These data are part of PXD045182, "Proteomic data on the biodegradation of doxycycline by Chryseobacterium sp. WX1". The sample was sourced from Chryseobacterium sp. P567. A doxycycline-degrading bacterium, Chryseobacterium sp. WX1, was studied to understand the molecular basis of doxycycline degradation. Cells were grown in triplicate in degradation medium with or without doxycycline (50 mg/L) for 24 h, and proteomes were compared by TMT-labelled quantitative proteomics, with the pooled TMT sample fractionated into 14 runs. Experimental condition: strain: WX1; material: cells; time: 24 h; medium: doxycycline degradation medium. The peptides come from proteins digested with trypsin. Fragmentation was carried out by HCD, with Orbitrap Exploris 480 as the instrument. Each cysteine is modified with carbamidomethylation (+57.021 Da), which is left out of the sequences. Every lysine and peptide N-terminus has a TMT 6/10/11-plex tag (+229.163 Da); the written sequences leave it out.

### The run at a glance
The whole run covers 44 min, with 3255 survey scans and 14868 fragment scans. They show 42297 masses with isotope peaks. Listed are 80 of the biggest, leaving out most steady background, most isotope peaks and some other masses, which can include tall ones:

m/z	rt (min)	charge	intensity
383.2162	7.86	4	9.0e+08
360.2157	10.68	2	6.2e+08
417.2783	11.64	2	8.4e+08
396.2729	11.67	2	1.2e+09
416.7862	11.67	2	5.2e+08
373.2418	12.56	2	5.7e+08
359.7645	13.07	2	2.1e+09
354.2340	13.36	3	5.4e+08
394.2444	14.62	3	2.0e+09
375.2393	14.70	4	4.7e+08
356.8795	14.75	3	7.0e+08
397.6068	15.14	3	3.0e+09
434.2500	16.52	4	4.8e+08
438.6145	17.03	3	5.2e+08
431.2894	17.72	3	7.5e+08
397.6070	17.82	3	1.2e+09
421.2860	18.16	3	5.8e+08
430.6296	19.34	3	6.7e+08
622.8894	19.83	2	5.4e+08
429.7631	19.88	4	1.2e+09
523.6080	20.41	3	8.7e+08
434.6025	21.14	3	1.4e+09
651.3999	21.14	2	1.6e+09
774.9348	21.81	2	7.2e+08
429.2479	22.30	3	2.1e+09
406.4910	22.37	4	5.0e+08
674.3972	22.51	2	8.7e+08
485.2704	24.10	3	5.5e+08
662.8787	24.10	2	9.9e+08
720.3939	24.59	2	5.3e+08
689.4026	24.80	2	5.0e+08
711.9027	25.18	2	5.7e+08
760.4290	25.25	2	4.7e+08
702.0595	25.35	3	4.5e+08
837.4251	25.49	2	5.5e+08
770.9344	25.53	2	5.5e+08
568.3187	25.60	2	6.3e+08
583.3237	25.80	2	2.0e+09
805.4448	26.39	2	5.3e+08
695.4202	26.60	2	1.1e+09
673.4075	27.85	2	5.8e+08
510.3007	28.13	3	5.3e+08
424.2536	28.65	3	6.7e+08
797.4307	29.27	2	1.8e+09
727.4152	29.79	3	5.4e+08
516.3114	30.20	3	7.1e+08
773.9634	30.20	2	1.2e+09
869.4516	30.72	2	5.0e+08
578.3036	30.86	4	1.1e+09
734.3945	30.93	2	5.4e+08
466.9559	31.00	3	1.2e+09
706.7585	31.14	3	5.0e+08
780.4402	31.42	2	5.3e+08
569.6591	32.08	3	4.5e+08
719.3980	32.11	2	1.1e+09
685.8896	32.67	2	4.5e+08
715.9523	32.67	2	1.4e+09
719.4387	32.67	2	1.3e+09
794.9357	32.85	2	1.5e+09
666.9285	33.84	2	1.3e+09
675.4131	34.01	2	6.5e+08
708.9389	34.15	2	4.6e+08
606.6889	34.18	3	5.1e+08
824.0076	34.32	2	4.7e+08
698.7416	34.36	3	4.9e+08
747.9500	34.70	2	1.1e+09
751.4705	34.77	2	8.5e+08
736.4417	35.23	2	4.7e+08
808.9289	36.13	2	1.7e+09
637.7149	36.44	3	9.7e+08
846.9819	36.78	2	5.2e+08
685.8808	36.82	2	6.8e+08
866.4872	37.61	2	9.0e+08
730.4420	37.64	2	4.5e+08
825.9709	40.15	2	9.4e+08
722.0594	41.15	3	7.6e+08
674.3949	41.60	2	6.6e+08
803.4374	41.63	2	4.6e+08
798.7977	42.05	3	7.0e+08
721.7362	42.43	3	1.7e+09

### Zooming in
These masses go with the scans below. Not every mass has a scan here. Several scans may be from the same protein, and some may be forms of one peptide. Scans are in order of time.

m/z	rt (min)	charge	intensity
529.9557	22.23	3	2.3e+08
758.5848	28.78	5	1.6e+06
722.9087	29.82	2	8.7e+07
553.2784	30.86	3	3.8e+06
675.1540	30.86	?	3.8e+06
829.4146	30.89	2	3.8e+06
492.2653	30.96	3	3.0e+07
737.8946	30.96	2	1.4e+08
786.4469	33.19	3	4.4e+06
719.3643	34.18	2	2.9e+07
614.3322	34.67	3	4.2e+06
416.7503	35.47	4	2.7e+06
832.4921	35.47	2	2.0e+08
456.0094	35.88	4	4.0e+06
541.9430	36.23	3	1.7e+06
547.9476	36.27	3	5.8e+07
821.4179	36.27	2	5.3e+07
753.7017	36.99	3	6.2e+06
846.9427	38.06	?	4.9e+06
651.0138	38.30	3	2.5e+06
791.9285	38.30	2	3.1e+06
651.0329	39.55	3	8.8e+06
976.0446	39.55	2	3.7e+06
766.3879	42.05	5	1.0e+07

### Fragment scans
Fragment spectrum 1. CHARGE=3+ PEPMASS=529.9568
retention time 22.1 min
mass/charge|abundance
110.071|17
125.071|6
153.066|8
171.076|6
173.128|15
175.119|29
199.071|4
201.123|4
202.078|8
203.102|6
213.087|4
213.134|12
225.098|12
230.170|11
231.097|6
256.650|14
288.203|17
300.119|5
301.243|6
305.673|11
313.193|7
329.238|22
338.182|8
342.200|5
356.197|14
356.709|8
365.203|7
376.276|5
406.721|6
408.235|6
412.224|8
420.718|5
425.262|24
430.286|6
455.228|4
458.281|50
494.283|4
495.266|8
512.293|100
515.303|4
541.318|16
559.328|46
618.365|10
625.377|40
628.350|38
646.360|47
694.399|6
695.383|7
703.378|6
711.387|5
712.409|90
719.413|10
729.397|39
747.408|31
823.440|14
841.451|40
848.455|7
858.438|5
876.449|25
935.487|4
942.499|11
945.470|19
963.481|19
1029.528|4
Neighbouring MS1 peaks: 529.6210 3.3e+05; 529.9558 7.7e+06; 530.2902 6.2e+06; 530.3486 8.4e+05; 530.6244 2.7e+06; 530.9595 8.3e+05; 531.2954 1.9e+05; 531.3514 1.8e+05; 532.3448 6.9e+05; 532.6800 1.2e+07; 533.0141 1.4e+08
Peptide matches:
* VETSTESLSHLR: 99%
Peak labels: y4 = 512.293 | y6 = 712.409 | b2 = 458.281 | b4 = 646.360 | b3 = 559.328 | y7 = 841.451 | y5 = 625.377 | b5-H2O = 729.397 | b4-H2O = 628.350 | b5 = 747.408 | y1 = 175.119 | b6 = 876.449 | y3 = 425.262 | b1 = 329.238 | b7 = 963.481 | b7-H2O = 945.470 | y2 = 288.203 | imm. H = 110.071 | b3-H2O = 541.318 | internal-SL-CO = 173.128 | y4++ = 256.650 | y7-H2O = 823.440 | y3++ = 213.134 | internal-SH = 225.098 | y8 = 942.499 | whole tag = 230.170 | a5 = 719.413 | a4 = 618.365 | internal-LSH = 338.182 | y7-H2O++ = 412.224 | y4-NH3 = 495.266 | y6++ = 356.709 | y6-NH3 = 695.383 | y5++ = 313.193 | a6 = 848.455 | y6-H2O = 694.399 | a1 = 301.243 | y3-NH3 = 408.235 | internal-ET-CO = 203.102 | a2 = 430.286 | internal-ET = 231.097 | b6-H2O = 858.438 | y4-H2O = 494.283 | a7 = 935.487 | y9 = 1029.528 | internal-SL = 201.123 | internal-ET-H2O = 213.087

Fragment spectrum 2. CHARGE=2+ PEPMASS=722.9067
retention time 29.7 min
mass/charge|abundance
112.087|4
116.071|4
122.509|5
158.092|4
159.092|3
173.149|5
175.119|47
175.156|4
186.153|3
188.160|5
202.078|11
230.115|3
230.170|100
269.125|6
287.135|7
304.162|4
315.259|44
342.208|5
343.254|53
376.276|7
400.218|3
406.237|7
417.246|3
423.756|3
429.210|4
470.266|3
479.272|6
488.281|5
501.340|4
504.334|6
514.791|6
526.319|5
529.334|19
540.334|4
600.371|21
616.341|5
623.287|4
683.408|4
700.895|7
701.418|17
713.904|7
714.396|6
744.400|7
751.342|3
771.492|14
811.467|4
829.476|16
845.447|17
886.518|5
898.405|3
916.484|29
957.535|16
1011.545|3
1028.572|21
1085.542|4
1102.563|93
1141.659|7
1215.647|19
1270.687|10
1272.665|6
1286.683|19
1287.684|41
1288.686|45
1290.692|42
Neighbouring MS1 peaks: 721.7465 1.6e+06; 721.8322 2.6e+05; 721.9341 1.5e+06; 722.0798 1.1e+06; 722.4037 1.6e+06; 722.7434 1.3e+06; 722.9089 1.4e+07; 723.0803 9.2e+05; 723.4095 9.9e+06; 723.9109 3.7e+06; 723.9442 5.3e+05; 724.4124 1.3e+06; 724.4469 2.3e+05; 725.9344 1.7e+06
Peptide matches:
* IWATQQAIER: 99%
Peak labels: whole tag = 230.170 | y9 = 1102.563 | b1 = 343.254 | y1 = 175.119 | a1 = 315.259 | y8 = 916.484 | b7 = 1028.572 | b3 = 600.371 | b2 = 529.334 | y7 = 845.447 | b4 = 701.418 | b5 = 829.476 | b6 = 957.535 | b8 = 1141.659 | precursor-H2O++ = 713.904 | y2-NH3 = 287.135 | y6 = 744.400 | precursor-NH3++ = 714.396 | y4 = 488.281 | y5 = 616.341 | y1-NH3 = 158.092 | y2 = 304.162 | b4-H2O = 683.408 | internal-ATQQ = 429.210 | imm. R-NH3 = 112.087 | b5-H2O = 811.467 | y9-NH3 = 1085.542 | a2 = 501.340 | internal-TQ = 230.115 | y3-NH3 = 400.218 | imm. W = 159.092 | y3 = 417.246 | b7-NH3 = 1011.545

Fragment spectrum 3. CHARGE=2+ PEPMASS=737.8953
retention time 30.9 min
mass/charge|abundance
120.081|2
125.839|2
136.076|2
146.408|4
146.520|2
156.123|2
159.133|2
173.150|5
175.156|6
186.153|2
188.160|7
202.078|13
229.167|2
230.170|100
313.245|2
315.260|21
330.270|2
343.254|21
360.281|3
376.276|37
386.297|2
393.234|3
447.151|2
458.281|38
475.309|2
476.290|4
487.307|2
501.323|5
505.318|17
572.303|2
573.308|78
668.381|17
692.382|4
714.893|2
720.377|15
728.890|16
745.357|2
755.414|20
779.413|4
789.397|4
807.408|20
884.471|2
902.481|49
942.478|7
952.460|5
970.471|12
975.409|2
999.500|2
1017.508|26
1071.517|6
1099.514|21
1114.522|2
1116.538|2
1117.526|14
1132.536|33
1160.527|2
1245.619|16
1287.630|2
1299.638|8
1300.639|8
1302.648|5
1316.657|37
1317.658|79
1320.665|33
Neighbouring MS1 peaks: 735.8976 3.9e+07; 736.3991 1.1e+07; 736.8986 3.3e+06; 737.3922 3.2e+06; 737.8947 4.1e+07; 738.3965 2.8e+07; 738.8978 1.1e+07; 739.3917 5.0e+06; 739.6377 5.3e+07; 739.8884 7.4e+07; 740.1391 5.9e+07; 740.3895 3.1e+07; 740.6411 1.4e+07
Peptide matches:
* IDDFSYEK: 99%
Peak labels: whole tag = 230.170 | b3 = 573.308 | y5 = 902.481 | b2 = 458.281 | y1 = 376.276 | y7 = 1132.536 | y6 = 1017.508 | b7 = 1099.514 | a1 = 315.260 | b1 = 343.254 | b5 = 807.408 | y4 = 755.414 | y2 = 505.318 | y3 = 668.381 | precursor-H2O++ = 728.890 | b4 = 720.377 | b6 = 970.471 | a6 = 942.478 | a7 = 1071.517 | b6-H2O = 952.460 | b5-H2O = 789.397 | a5 = 779.413 | a4 = 692.382 | y6-H2O = 999.500 | imm. Y = 136.076 | y7-H2O = 1114.522 | imm. F = 120.081 | y5-H2O = 884.471 | y2-H2O = 487.307

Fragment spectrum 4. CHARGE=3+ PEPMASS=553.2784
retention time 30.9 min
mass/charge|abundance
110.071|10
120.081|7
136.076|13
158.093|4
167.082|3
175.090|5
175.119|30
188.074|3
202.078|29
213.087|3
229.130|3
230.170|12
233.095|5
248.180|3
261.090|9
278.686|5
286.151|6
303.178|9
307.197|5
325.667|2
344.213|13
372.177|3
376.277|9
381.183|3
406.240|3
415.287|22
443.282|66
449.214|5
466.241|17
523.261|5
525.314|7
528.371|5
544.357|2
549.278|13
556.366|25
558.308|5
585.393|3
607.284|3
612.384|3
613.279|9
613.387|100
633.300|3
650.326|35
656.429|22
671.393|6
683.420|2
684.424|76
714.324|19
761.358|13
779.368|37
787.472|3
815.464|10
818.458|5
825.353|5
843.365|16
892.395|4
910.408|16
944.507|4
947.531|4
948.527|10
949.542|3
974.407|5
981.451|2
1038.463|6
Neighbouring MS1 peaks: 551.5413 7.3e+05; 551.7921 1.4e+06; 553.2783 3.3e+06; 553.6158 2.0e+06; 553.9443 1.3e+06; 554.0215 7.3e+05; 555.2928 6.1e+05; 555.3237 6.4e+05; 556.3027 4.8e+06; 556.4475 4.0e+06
Peptide matches:
* GGVLGAMETM[Oxidation]YQR: 99%
Peak labels: b5 = 613.387 | b6 = 684.424 | b3 = 443.282 | y6-CH4SO = 779.368 | y5-CH4SO = 650.326 | y1 = 175.119 | b4 = 556.366 | a3 = 415.287 | a6 = 656.429 | y5 = 714.324 | y3 = 466.241 | y6 = 843.365 | y7-CH4SO = 910.408 | imm. Y = 136.076 | y4-CH4SO = 549.278 | b2 = 344.213 | whole tag = 230.170 | b7 = 815.464 | y4 = 613.279 | y2 = 303.178 | internal-ME = 261.090 | y2-NH3 = 286.151 | y9-CH4SO = 1038.463 | y6-H2O = 825.353 | y7 = 974.407 | a4 = 528.371 | internal-ME-CO = 233.095 | y3-NH3 = 449.214 | y1-NH3 = 158.093 | b8 = 944.507 | a5 = 585.393 | a7 = 787.472 | y8-CH4SO = 981.451

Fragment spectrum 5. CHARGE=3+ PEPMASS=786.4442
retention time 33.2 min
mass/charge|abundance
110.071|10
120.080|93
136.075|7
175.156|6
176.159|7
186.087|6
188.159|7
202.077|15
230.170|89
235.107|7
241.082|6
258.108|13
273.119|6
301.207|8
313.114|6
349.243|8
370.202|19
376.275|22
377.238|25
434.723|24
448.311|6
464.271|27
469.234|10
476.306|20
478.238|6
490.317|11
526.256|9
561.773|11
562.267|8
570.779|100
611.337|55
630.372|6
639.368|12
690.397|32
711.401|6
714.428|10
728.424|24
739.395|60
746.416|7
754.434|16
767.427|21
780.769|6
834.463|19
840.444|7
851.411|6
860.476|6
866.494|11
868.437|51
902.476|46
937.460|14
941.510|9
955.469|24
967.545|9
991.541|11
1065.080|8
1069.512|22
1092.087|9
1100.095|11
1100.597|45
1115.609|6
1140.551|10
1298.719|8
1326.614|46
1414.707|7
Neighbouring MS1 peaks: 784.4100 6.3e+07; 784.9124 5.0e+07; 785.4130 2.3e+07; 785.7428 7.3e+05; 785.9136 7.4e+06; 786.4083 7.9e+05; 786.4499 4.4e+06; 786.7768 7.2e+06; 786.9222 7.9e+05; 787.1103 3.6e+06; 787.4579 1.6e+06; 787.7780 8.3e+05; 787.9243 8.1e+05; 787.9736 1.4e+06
Peptide matches:
* FVYQVTMKPDAENK: 99%
Peak labels: imm. F = 120.080 | whole tag = 230.170 | y6 = 902.476 | y4 = 690.397 | b1 = 377.238 | b8++ = 728.424 | y1 = 376.275 | b4 = 767.427 | b2 = 476.306 | b10++ = 834.463 | b3 = 639.368 | y2 = 490.317 | b5 = 866.494 | y12++ = 941.510 | b6 = 967.545 | a1 = 349.243 | y9++ = 746.416 | imm. Y = 136.075 | precursor-NH3+++ = 780.769 | y7++ = 630.372 | a2 = 448.311

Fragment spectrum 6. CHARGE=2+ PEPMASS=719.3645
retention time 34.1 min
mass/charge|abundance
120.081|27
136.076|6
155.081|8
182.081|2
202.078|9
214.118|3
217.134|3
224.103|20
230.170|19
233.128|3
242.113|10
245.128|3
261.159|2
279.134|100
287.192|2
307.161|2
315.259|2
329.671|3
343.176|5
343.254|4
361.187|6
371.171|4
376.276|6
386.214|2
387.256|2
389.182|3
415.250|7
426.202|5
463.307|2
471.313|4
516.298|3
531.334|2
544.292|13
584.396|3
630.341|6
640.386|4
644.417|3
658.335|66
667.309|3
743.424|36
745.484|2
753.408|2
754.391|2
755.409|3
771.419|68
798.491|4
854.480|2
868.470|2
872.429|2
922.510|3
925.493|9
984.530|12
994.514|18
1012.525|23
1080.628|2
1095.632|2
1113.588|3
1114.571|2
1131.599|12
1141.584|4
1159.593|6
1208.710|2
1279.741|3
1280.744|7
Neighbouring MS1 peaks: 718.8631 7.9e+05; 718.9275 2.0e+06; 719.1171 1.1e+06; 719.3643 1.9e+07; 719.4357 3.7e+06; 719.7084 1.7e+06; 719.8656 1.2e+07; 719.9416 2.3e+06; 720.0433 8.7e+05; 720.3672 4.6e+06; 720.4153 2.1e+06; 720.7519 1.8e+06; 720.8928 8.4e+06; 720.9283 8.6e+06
Peptide matches:
* GQENLPGSFPY: 99%
Peak labels: y2 = 279.134 | b5 = 771.419 | b4 = 658.335 | a5 = 743.424 | imm. F = 120.081 | b8 = 1012.525 | internal-PGS-H2O = 224.103 | whole tag = 230.170 | b8-H2O = 994.514 | b3 = 544.292 | a9 = 1131.599 | a8 = 984.530 | internal-PGS = 242.113 | b7 = 925.493 | internal-PG = 155.081 | b2 = 415.250 | a4 = 630.341 | imm. Y = 136.076 | b9 = 1159.593 | y3 = 426.202 | b9-H2O = 1141.584 | internal-PGSF = 389.182 | y6 = 667.309 | internal-FP-CO = 217.134 | a3 = 516.298 | internal-FP = 245.128 | y1 = 182.081 | b1 = 287.192 | b6 = 868.470 | a2 = 387.256 | b5-H2O = 753.408 | b5-NH3 = 754.391

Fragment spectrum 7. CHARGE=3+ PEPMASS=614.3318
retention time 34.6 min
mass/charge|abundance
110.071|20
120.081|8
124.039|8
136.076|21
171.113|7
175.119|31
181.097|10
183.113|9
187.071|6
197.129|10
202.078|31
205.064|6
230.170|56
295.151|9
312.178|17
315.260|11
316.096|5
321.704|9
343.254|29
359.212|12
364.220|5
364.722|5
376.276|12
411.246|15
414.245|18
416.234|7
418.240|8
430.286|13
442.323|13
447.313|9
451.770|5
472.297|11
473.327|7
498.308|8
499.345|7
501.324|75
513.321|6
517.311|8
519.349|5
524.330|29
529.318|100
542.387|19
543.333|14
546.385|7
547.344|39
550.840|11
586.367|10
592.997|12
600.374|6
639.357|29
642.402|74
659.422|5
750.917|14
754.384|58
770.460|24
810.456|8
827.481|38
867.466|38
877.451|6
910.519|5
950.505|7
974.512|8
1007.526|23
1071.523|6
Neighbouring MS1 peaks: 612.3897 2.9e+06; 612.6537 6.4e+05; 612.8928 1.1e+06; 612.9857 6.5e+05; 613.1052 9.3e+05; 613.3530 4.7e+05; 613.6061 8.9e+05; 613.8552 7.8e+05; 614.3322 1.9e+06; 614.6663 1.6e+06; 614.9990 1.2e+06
Peptide matches:
* ELGLQGM[Oxidation]IDDLVHR: 99%
Peak labels: b3 = 529.318 | a3 = 501.324 | b4 = 642.402 | y6 = 754.384 | whole tag = 230.170 | b6 = 827.481 | y7 = 867.466 | y1 = 175.119 | y5 = 639.357 | y4 = 524.330 | b5 = 770.460 | y9-CH4SO = 1007.526 | imm. H = 110.071 | y2 = 312.178 | y3 = 411.246 | precursor-CH4SO+++ = 592.997 | b1 = 359.212 | b2 = 472.297 | y2-NH3 = 295.151 | b6-NH3 = 810.456 | b7 = 974.512 | internal-LG = 171.113 | y8-CH4SO = 950.505 | internal-GM[Oxidation] = 205.064 | y9 = 1071.523 | b7-CH4SO = 910.519

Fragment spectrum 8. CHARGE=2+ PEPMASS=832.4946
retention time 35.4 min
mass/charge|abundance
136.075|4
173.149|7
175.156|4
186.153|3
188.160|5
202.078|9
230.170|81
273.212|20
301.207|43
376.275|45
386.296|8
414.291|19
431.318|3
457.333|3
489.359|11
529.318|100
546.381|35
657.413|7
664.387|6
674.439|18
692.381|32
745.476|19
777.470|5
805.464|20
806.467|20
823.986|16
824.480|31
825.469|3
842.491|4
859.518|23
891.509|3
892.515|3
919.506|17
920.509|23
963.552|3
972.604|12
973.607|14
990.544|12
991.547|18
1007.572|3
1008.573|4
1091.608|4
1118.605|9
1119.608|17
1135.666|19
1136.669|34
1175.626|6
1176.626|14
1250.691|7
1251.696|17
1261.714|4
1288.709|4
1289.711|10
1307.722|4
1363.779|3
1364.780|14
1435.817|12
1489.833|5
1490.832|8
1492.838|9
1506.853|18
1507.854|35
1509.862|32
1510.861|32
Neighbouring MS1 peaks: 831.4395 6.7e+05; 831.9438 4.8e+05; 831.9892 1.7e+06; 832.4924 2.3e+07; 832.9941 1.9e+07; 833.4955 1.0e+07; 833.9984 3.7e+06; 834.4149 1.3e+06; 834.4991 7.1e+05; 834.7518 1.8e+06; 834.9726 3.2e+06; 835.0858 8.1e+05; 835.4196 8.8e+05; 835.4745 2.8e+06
Peptide matches:
* ALDYLNAQGLK: 99%
Peak labels: b3 = 529.318 | whole tag = 230.170 | y1 = 376.275 | b1 = 301.207 | y3 = 546.381 | b4 = 692.381 | precursor-NH3++ isotope = 824.480 | y6 = 859.518 | b5 isotope = 806.467 | b5 = 805.464 | a1 = 273.212 | y5 = 745.476 | b2 = 414.291 | y8 = 1135.666 | y4 = 674.439 | b6 = 919.506 | precursor-NH3++ = 823.986 | y7 isotope = 973.607 | y7 = 972.604 | b7 = 990.544 | y2 = 489.359 | b8 = 1118.605 | a2 = 386.296 | y4-NH3 = 657.413 | y9 = 1250.691 | b9 = 1175.626 | a4 = 664.387 | a5 = 777.470 | imm. Y = 136.075 | y6-NH3 = 842.491 | b10 = 1288.709 | y10 = 1363.779 | a6 isotope = 892.515 | a6 = 891.509

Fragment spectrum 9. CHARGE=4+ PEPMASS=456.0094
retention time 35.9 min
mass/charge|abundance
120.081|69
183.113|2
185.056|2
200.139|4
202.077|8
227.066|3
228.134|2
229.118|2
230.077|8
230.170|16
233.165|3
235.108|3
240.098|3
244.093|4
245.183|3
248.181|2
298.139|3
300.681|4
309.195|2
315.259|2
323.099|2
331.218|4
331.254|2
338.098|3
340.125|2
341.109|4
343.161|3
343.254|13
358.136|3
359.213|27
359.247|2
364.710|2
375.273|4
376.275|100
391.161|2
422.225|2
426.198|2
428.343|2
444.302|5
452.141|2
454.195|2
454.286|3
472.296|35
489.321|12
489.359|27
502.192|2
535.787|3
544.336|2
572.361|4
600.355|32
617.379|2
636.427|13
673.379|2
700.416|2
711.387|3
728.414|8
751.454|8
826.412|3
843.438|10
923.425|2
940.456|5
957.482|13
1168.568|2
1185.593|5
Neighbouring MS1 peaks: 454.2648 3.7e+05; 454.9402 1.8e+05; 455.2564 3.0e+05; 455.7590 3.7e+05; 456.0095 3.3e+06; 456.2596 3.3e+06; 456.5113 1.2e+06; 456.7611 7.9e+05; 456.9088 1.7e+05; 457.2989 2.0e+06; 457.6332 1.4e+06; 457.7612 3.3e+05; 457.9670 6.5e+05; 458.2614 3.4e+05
Peptide matches:
* N[Deamidated]LQQENIDFLK: 45%
* NLQ[Deamidated]QENIDFLK: 30%
* NLQQ[Deamidated]ENIDFLK: 20%
These differ only in where the modification sits.
Peak labels for the leading candidate: y1 = 376.275 | imm. F = 120.081 | y2 = 489.359 | whole tag = 230.170 | y3 = 636.427 | b6 = 957.482 | b5 = 843.438 | y4 = 751.454 | b6-NH3 = 940.456 | b8 = 1185.593 | internal-EN = 244.093 | internal-NI-CO = 200.139 | b5-NH3 = 826.412 | y2++ = 245.183 | internal-NID = 343.161 | internal-NI = 228.134 | b8-NH3 = 1168.568 | y1-NH3 = 359.247 | internal-ID = 229.118

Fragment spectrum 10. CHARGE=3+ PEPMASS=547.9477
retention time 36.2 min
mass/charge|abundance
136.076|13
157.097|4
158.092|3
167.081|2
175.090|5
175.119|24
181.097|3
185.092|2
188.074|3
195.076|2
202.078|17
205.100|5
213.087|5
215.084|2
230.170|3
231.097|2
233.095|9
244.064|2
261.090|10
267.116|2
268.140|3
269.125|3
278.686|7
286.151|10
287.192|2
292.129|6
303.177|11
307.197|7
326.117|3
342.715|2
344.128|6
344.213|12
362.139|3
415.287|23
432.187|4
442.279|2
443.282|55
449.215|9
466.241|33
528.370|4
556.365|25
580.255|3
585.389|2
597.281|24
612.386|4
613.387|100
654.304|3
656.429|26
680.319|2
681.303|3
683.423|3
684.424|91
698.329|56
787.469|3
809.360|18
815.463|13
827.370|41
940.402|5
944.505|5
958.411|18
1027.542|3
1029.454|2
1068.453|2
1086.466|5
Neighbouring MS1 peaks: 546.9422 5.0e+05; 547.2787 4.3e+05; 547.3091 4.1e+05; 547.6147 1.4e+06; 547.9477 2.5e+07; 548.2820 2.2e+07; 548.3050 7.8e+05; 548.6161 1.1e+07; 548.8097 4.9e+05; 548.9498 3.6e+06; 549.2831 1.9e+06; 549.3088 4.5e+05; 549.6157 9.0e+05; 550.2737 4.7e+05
Relative to scan 4, the neutral mass is about 15.99 Da lighter. Recurring here: scan 4's b4, b5, b6, b7, b8, y1, y2 and y3. Moved by the same mass: scan 4's y4 to 597.281, y5 to 698.329, y6 to 827.370, y7 to 958.411.
Peptide matches:
* GGVLGAMETMYQR: 99%
Peak labels: b5 = 613.387 | b6 = 684.424 | y5 = 698.329 | b3 = 443.282 | y6 = 827.370 | y3 = 466.241 | a6 = 656.429 | b4 = 556.365 | y1 = 175.119 | y4 = 597.281 | a3 = 415.287 | y6-H2O = 809.360 | y7 = 958.411 | imm. Y = 136.076 | b7 = 815.463 | b2 = 344.213 | y2 = 303.177 | y2-NH3 = 286.151 | internal-ME = 261.090 | y3-NH3 = 449.215 | internal-TM = 233.095 | internal-YQ = 292.129 | internal-MET-H2O = 344.128 | internal-ET-H2O = 213.087 | y9 = 1086.466 | y7-H2O = 940.402 | internal-TM-CO = 205.100 | b8 = 944.505 | a4 = 528.370 | internal-GV = 157.097 | internal-MET = 362.139 | whole tag = 230.170 | y4-NH3 = 580.255 | y1-NH3 = 158.092 | a7 = 787.469 | b9-H2O = 1027.542 | y5-NH3 = 681.303 | a5 = 585.389 | y8 = 1029.454 | y5-H2O = 680.319 | internal-TM-H2O = 215.084 | y9-H2O = 1068.453 | internal-ET = 231.097 | b1 = 287.192

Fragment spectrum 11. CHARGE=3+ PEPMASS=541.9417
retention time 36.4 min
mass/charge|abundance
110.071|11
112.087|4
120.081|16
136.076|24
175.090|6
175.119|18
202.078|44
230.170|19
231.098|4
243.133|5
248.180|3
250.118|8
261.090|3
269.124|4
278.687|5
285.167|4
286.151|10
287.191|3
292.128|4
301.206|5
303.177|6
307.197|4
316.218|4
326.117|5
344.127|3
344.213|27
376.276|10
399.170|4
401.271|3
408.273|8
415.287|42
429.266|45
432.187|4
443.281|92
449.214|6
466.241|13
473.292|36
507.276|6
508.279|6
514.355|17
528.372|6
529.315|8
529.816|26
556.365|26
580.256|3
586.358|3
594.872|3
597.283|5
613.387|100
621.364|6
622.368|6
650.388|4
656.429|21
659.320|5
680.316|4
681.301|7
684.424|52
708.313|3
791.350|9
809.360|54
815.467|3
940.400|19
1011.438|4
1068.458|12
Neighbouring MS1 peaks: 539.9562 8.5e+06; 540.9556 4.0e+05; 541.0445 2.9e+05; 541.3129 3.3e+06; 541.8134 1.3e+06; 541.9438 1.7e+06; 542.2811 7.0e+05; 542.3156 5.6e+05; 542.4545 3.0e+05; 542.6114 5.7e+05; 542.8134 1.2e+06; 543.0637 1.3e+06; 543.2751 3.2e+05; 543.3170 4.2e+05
Relative to scan 10, this peptide measures about 18.02 Da lighter. Shared peaks include scan 10's b4, b5, b6, b7, y1, y2, y3 and y4. Moved by the same mass: scan 10's y5 to 680.316, y6 to 809.360, y7 to 940.400, y8 to 1011.438, y9 to 1068.458.
Peptide matches:
* GGVLGAMET[Dehydrated]MYQR: 55%
* GGVLGAME[Dehydrated]TMYQR: 35%
These differ only in where the modification sits.
Peak labels for the leading candidate: b5 = 613.387 | b3 = 443.281 | y6 = 809.360 | b6 = 684.424 | a3 = 415.287 | b2 = 344.213 | b4 = 556.365 | imm. Y = 136.076 | a6 = 656.429 | y7 = 940.400 | whole tag = 230.170 | y1 = 175.119 | y3 = 466.241 | y9 = 1068.458 | y2-NH3 = 286.151 | y6-H2O = 791.350 | y2 = 303.177 | y3-NH3 = 449.214 | a4 = 528.372 | y4 = 597.283 | internal-MET[Dehydrated]-H2O = 326.117 | y5 = 680.316 | internal-YQ = 292.128 | imm. R-NH3 = 112.087 | y8 = 1011.438 | a2 = 316.218 | y2-H2O = 285.167 | internal-MET[Dehydrated] = 344.127 | b7 = 815.467 | b1 = 287.191 | internal-ME = 261.090 | y4-NH3 = 580.256

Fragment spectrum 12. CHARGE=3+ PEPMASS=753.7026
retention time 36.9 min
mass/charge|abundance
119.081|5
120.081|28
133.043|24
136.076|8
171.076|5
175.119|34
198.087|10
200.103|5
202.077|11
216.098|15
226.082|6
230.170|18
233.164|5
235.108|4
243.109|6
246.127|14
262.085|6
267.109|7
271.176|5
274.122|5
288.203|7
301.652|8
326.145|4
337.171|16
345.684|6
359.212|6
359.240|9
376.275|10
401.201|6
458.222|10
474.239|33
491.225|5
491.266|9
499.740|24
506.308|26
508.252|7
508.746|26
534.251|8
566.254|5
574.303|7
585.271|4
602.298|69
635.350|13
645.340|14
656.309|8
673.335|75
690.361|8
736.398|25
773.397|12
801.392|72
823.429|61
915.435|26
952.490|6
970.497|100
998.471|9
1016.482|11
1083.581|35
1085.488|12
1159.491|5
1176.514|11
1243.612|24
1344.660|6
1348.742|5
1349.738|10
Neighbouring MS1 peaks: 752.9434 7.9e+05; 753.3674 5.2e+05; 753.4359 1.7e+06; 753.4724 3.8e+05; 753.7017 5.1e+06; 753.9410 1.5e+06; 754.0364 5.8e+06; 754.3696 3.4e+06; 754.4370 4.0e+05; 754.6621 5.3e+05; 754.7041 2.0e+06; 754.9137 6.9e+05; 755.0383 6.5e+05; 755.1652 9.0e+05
Peptide matches:
* EDQAQNTCIFSTEFALR: 99%
Peak labels: y8 = 970.497 | b4 = 673.335 | b5 = 801.392 | b3 = 602.298 | y7 = 823.429 | y9 = 1083.581 | y1 = 175.119 | b2 = 474.239 | imm. F = 120.081 | y4 = 506.308 | b6 = 915.435 | y6 = 736.398 | y10 = 1243.612 | imm. C(cam) = 133.043 | whole tag = 230.170 | internal-NT = 216.098 | internal-CI-CO = 246.127 | a4 = 645.340 | y5 = 635.350 | a5 = 773.397 | b7 = 1016.482 | b8 = 1176.514 | internal-NT-H2O = 198.087 | y3 = 359.240 | b7-H2O = 998.471 | b4-NH3 = 656.309 | a3 = 574.303 | y2 = 288.203 | b1 = 359.212 | y11 = 1344.660 | y8-H2O = 952.490 | internal-TC = 262.085 | internal-QN = 243.109 | y2-NH3 = 271.176 | internal-CI = 274.122 | b8-NH3 = 1159.491 | internal-QA = 200.103 | b3-NH3 = 585.271 | internal-FS = 235.108

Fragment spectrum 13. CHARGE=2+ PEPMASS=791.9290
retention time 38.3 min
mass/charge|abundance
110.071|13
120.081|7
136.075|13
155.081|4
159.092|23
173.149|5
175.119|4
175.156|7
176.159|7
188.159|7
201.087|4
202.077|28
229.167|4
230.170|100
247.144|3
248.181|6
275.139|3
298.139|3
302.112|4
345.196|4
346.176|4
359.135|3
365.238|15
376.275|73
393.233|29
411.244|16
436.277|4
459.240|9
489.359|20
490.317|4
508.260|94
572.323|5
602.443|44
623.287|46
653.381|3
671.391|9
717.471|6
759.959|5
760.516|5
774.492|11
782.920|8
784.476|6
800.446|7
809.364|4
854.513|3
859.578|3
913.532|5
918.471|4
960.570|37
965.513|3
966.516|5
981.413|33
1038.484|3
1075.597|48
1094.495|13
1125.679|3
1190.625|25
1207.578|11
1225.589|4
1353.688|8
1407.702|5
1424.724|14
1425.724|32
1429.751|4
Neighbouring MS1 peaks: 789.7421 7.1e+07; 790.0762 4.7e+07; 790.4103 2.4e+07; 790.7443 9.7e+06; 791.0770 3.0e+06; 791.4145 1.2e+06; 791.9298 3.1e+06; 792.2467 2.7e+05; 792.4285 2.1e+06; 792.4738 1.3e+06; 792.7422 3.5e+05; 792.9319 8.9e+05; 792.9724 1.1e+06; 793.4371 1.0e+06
Peptide matches:
* YN[Deamidated]DWGDLIK: 99%
Peak labels: whole tag = 230.170 | b2 = 508.260 | y1 = 376.275 | y7 = 1075.597 | b3 = 623.287 | y3 = 602.443 | y6 = 960.570 | b6 = 981.413 | b1 = 393.233 | y8 = 1190.625 | imm. W = 159.092 | y2 = 489.359 | a1 = 365.238 | imm. Y = 136.075 | b7 = 1094.495 | b8 = 1207.578 | y5 = 774.492 | precursor-H2O++ = 782.920 | y4 = 717.471 | b4 = 809.364 | internal-DW = 302.112 | internal-DWG = 359.135

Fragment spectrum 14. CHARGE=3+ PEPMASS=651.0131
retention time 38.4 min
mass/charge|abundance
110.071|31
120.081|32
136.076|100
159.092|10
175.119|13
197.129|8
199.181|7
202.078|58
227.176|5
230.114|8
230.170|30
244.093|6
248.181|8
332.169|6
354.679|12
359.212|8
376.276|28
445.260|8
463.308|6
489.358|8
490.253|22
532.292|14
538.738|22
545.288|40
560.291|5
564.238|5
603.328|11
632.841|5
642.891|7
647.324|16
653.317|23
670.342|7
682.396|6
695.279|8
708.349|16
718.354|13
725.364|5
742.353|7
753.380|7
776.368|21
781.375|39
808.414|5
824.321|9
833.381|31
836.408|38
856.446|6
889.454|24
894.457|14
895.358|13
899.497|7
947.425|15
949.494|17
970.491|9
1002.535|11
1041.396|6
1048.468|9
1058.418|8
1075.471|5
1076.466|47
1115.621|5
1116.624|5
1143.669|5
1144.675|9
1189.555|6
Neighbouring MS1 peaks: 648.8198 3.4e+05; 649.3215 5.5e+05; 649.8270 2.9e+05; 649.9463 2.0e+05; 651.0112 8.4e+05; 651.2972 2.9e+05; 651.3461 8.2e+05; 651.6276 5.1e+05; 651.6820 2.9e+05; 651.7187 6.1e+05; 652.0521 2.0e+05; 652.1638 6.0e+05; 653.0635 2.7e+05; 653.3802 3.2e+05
Peptide matches:
* NSNYQLLLESAQWR: 99%
Peak labels: imm. Y = 136.076 | b3 = 545.288 | b5 = 836.408 | whole tag = 230.170 | y7 = 889.454 | y6 = 776.368 | b6 = 949.494 | b4 = 708.349 | y5 = 647.324 | y1 = 175.119 | y8 = 1002.535 | imm. W = 159.092 | y9 isotope = 1116.624 | y9 = 1115.621 | a5 = 808.414 | y4 = 560.291

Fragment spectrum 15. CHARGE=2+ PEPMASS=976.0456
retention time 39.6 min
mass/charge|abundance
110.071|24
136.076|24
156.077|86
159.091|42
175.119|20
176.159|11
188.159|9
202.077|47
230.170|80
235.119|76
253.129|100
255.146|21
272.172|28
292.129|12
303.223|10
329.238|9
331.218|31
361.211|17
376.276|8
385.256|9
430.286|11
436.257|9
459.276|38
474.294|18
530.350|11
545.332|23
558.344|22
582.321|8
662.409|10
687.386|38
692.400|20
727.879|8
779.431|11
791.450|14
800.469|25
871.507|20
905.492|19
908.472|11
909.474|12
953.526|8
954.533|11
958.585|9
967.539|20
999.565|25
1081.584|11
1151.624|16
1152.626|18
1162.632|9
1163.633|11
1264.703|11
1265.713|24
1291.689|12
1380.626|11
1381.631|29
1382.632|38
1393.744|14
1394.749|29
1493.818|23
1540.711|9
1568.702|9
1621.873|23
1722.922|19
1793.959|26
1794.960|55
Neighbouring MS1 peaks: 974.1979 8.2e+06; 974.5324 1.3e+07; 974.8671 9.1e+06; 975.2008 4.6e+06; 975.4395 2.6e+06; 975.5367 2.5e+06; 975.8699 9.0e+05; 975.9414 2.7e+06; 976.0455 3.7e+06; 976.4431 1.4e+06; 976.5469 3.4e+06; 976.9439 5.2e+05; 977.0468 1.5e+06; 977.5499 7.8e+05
Peptide matches:
* TQVELAQYQYLLPR: 99%
Peak labels: whole tag = 230.170 | b4 = 687.386 | b2 = 459.276 | b1 = 331.218 | y2 = 272.172 | b7 = 999.565 | b5 = 800.469 | imm. Y = 136.076 | b3 = 558.344 | y2-NH3 = 255.146 | b6 = 871.507 | precursor-NH3++ = 967.539 | y1 = 175.119 | y9 isotope = 1152.626 | y9 = 1151.624 | y11 = 1393.744 | y10 = 1264.703 | a3 = 530.350 | b8 isotope = 1163.633 | a1 = 303.223 | b8 = 1162.632 | y3 = 385.256

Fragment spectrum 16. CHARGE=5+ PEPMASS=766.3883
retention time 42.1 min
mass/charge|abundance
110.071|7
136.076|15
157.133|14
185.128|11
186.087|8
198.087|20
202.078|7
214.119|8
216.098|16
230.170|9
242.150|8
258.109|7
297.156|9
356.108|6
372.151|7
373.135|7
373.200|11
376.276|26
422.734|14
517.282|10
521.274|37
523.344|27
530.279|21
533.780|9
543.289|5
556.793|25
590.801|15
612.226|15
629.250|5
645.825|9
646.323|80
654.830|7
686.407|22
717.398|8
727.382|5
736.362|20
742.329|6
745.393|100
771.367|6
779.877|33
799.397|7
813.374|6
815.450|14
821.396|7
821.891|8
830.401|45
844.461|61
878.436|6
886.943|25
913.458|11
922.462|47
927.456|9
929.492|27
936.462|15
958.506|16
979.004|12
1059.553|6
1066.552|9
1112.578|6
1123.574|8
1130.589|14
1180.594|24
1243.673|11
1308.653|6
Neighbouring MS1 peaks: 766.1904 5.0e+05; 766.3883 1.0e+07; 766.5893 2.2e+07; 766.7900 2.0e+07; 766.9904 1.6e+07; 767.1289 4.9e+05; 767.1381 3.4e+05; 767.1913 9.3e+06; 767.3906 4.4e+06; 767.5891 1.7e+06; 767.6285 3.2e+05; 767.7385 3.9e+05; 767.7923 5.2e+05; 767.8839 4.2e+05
Peptide matches:
* SAEEVVNTAIQEDANAIALTSYQGGHNEYFK: 99%
Peak labels: b5 = 745.393 | b4 = 646.323 | b6 = 844.461 | y14++ = 922.462 | y12++ = 830.401 | y11++ = 779.877 | y2 = 523.344 | y5 = 929.492 | y1 = 376.276 | y13++ = 886.943 | y8 = 1180.594 | y3 = 686.407 | y10++ = 736.362 | internal-NT-H2O = 198.087 | b7 = 958.506 | internal-NT = 216.098 | y8++ = 590.801 | imm. Y = 136.076 | internal-AI-CO = 157.133 | y4 = 815.450 | b9 = 1130.589 | y15++ = 979.004 | internal-AI = 185.128 | y14-H2O++ = 913.458 | b10 = 1243.673 | b3 = 517.282 | y9-H2O++ = 645.825 | whole tag = 230.170 | y6++ = 533.780 | y6 = 1066.552 | internal-VN = 214.119 | y7 = 1123.574 | internal-AN = 186.087 | a5 = 717.398 | y12-NH3++ = 821.891 | internal-IQ = 242.150 | internal-QED = 373.135 | imm. H = 110.071 | internal-DANA = 372.151 | y9++ = 654.830 | internal-QE = 258.109 | y12-H2O++ = 821.396 | y9 = 1308.653 | y13-NH3++ = 878.436 | b8 = 1059.553 | y11-NH3++ = 771.367 | b9-H2O = 1112.578 | b5-H2O = 727.382

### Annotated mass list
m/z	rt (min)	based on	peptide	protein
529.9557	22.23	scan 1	VETSTESLSHLR	icmF
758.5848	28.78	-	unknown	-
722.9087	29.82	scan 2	IWATQQAIER	purH
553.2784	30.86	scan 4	GGVLGAMETM[Oxidation]YQR	icmF
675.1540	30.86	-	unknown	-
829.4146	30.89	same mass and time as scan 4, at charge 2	GGVLGAMETM[Oxidation]YQR	icmF
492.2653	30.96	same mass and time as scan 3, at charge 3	IDDFSYEK	hflX
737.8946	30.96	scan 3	IDDFSYEK	hflX
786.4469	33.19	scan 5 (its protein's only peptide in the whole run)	FVYQVTMKPDAENK	GLPGLI family protein (A0A411DRN3) (rests on one peptide)
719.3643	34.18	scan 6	GQENLPGSFPY	icmF
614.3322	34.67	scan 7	ELGLQGM[Oxidation]IDDLVHR	icmF
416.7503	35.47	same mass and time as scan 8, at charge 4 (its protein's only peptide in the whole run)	ALDYLNAQGLK	Rhodanese-like domain-containing protein (A0A411DQU1) (rests on one peptide)
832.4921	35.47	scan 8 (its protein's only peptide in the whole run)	ALDYLNAQGLK	Rhodanese-like domain-containing protein (A0A411DQU1) (rests on one peptide)
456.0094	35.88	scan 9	N[Deamidated]LQQENIDFLK (site uncertain)	icmF
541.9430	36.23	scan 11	GGVLGAMET[Dehydrated]MYQR (site uncertain)	icmF
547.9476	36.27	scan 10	GGVLGAMETMYQR	icmF
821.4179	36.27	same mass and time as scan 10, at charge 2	GGVLGAMETMYQR	icmF
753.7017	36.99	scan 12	EDQAQNTCIFSTEFALR	icmF
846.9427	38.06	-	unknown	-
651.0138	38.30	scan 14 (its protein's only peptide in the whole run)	NSNYQLLLESAQWR	Tail-specific protease (A0A411DS04) (rests on one peptide)
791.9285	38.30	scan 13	YN[Deamidated]DWGDLIK	icmF
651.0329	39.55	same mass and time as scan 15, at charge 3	TQVELAQYQYLLPR	hflX
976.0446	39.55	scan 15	TQVELAQYQYLLPR	hflX
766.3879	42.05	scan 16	SAEEVVNTAIQEDANAIALTSYQGGHNEYFK	icmF

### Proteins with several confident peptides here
- Scans 1, 4, 6, 7, 9, 10, 11, 12, 13 and 16: 8 peptides of Fused isobutyryl-CoA mutase (icmF, A0A1Z3W583, Chryseobacterium indologenes). These scans cover residues 50-80, 128-141, 482-492, 517-528, 537-545, 548-558, 760-776 and 988-1000 of its 1115 residues.
- Scans 3 and 15: 2 peptides of GTPase HflX (hflX, A0A411DRP4, Chryseobacterium indologenes). These scans cover residues 126-139 and 320-327 of its 407 residues.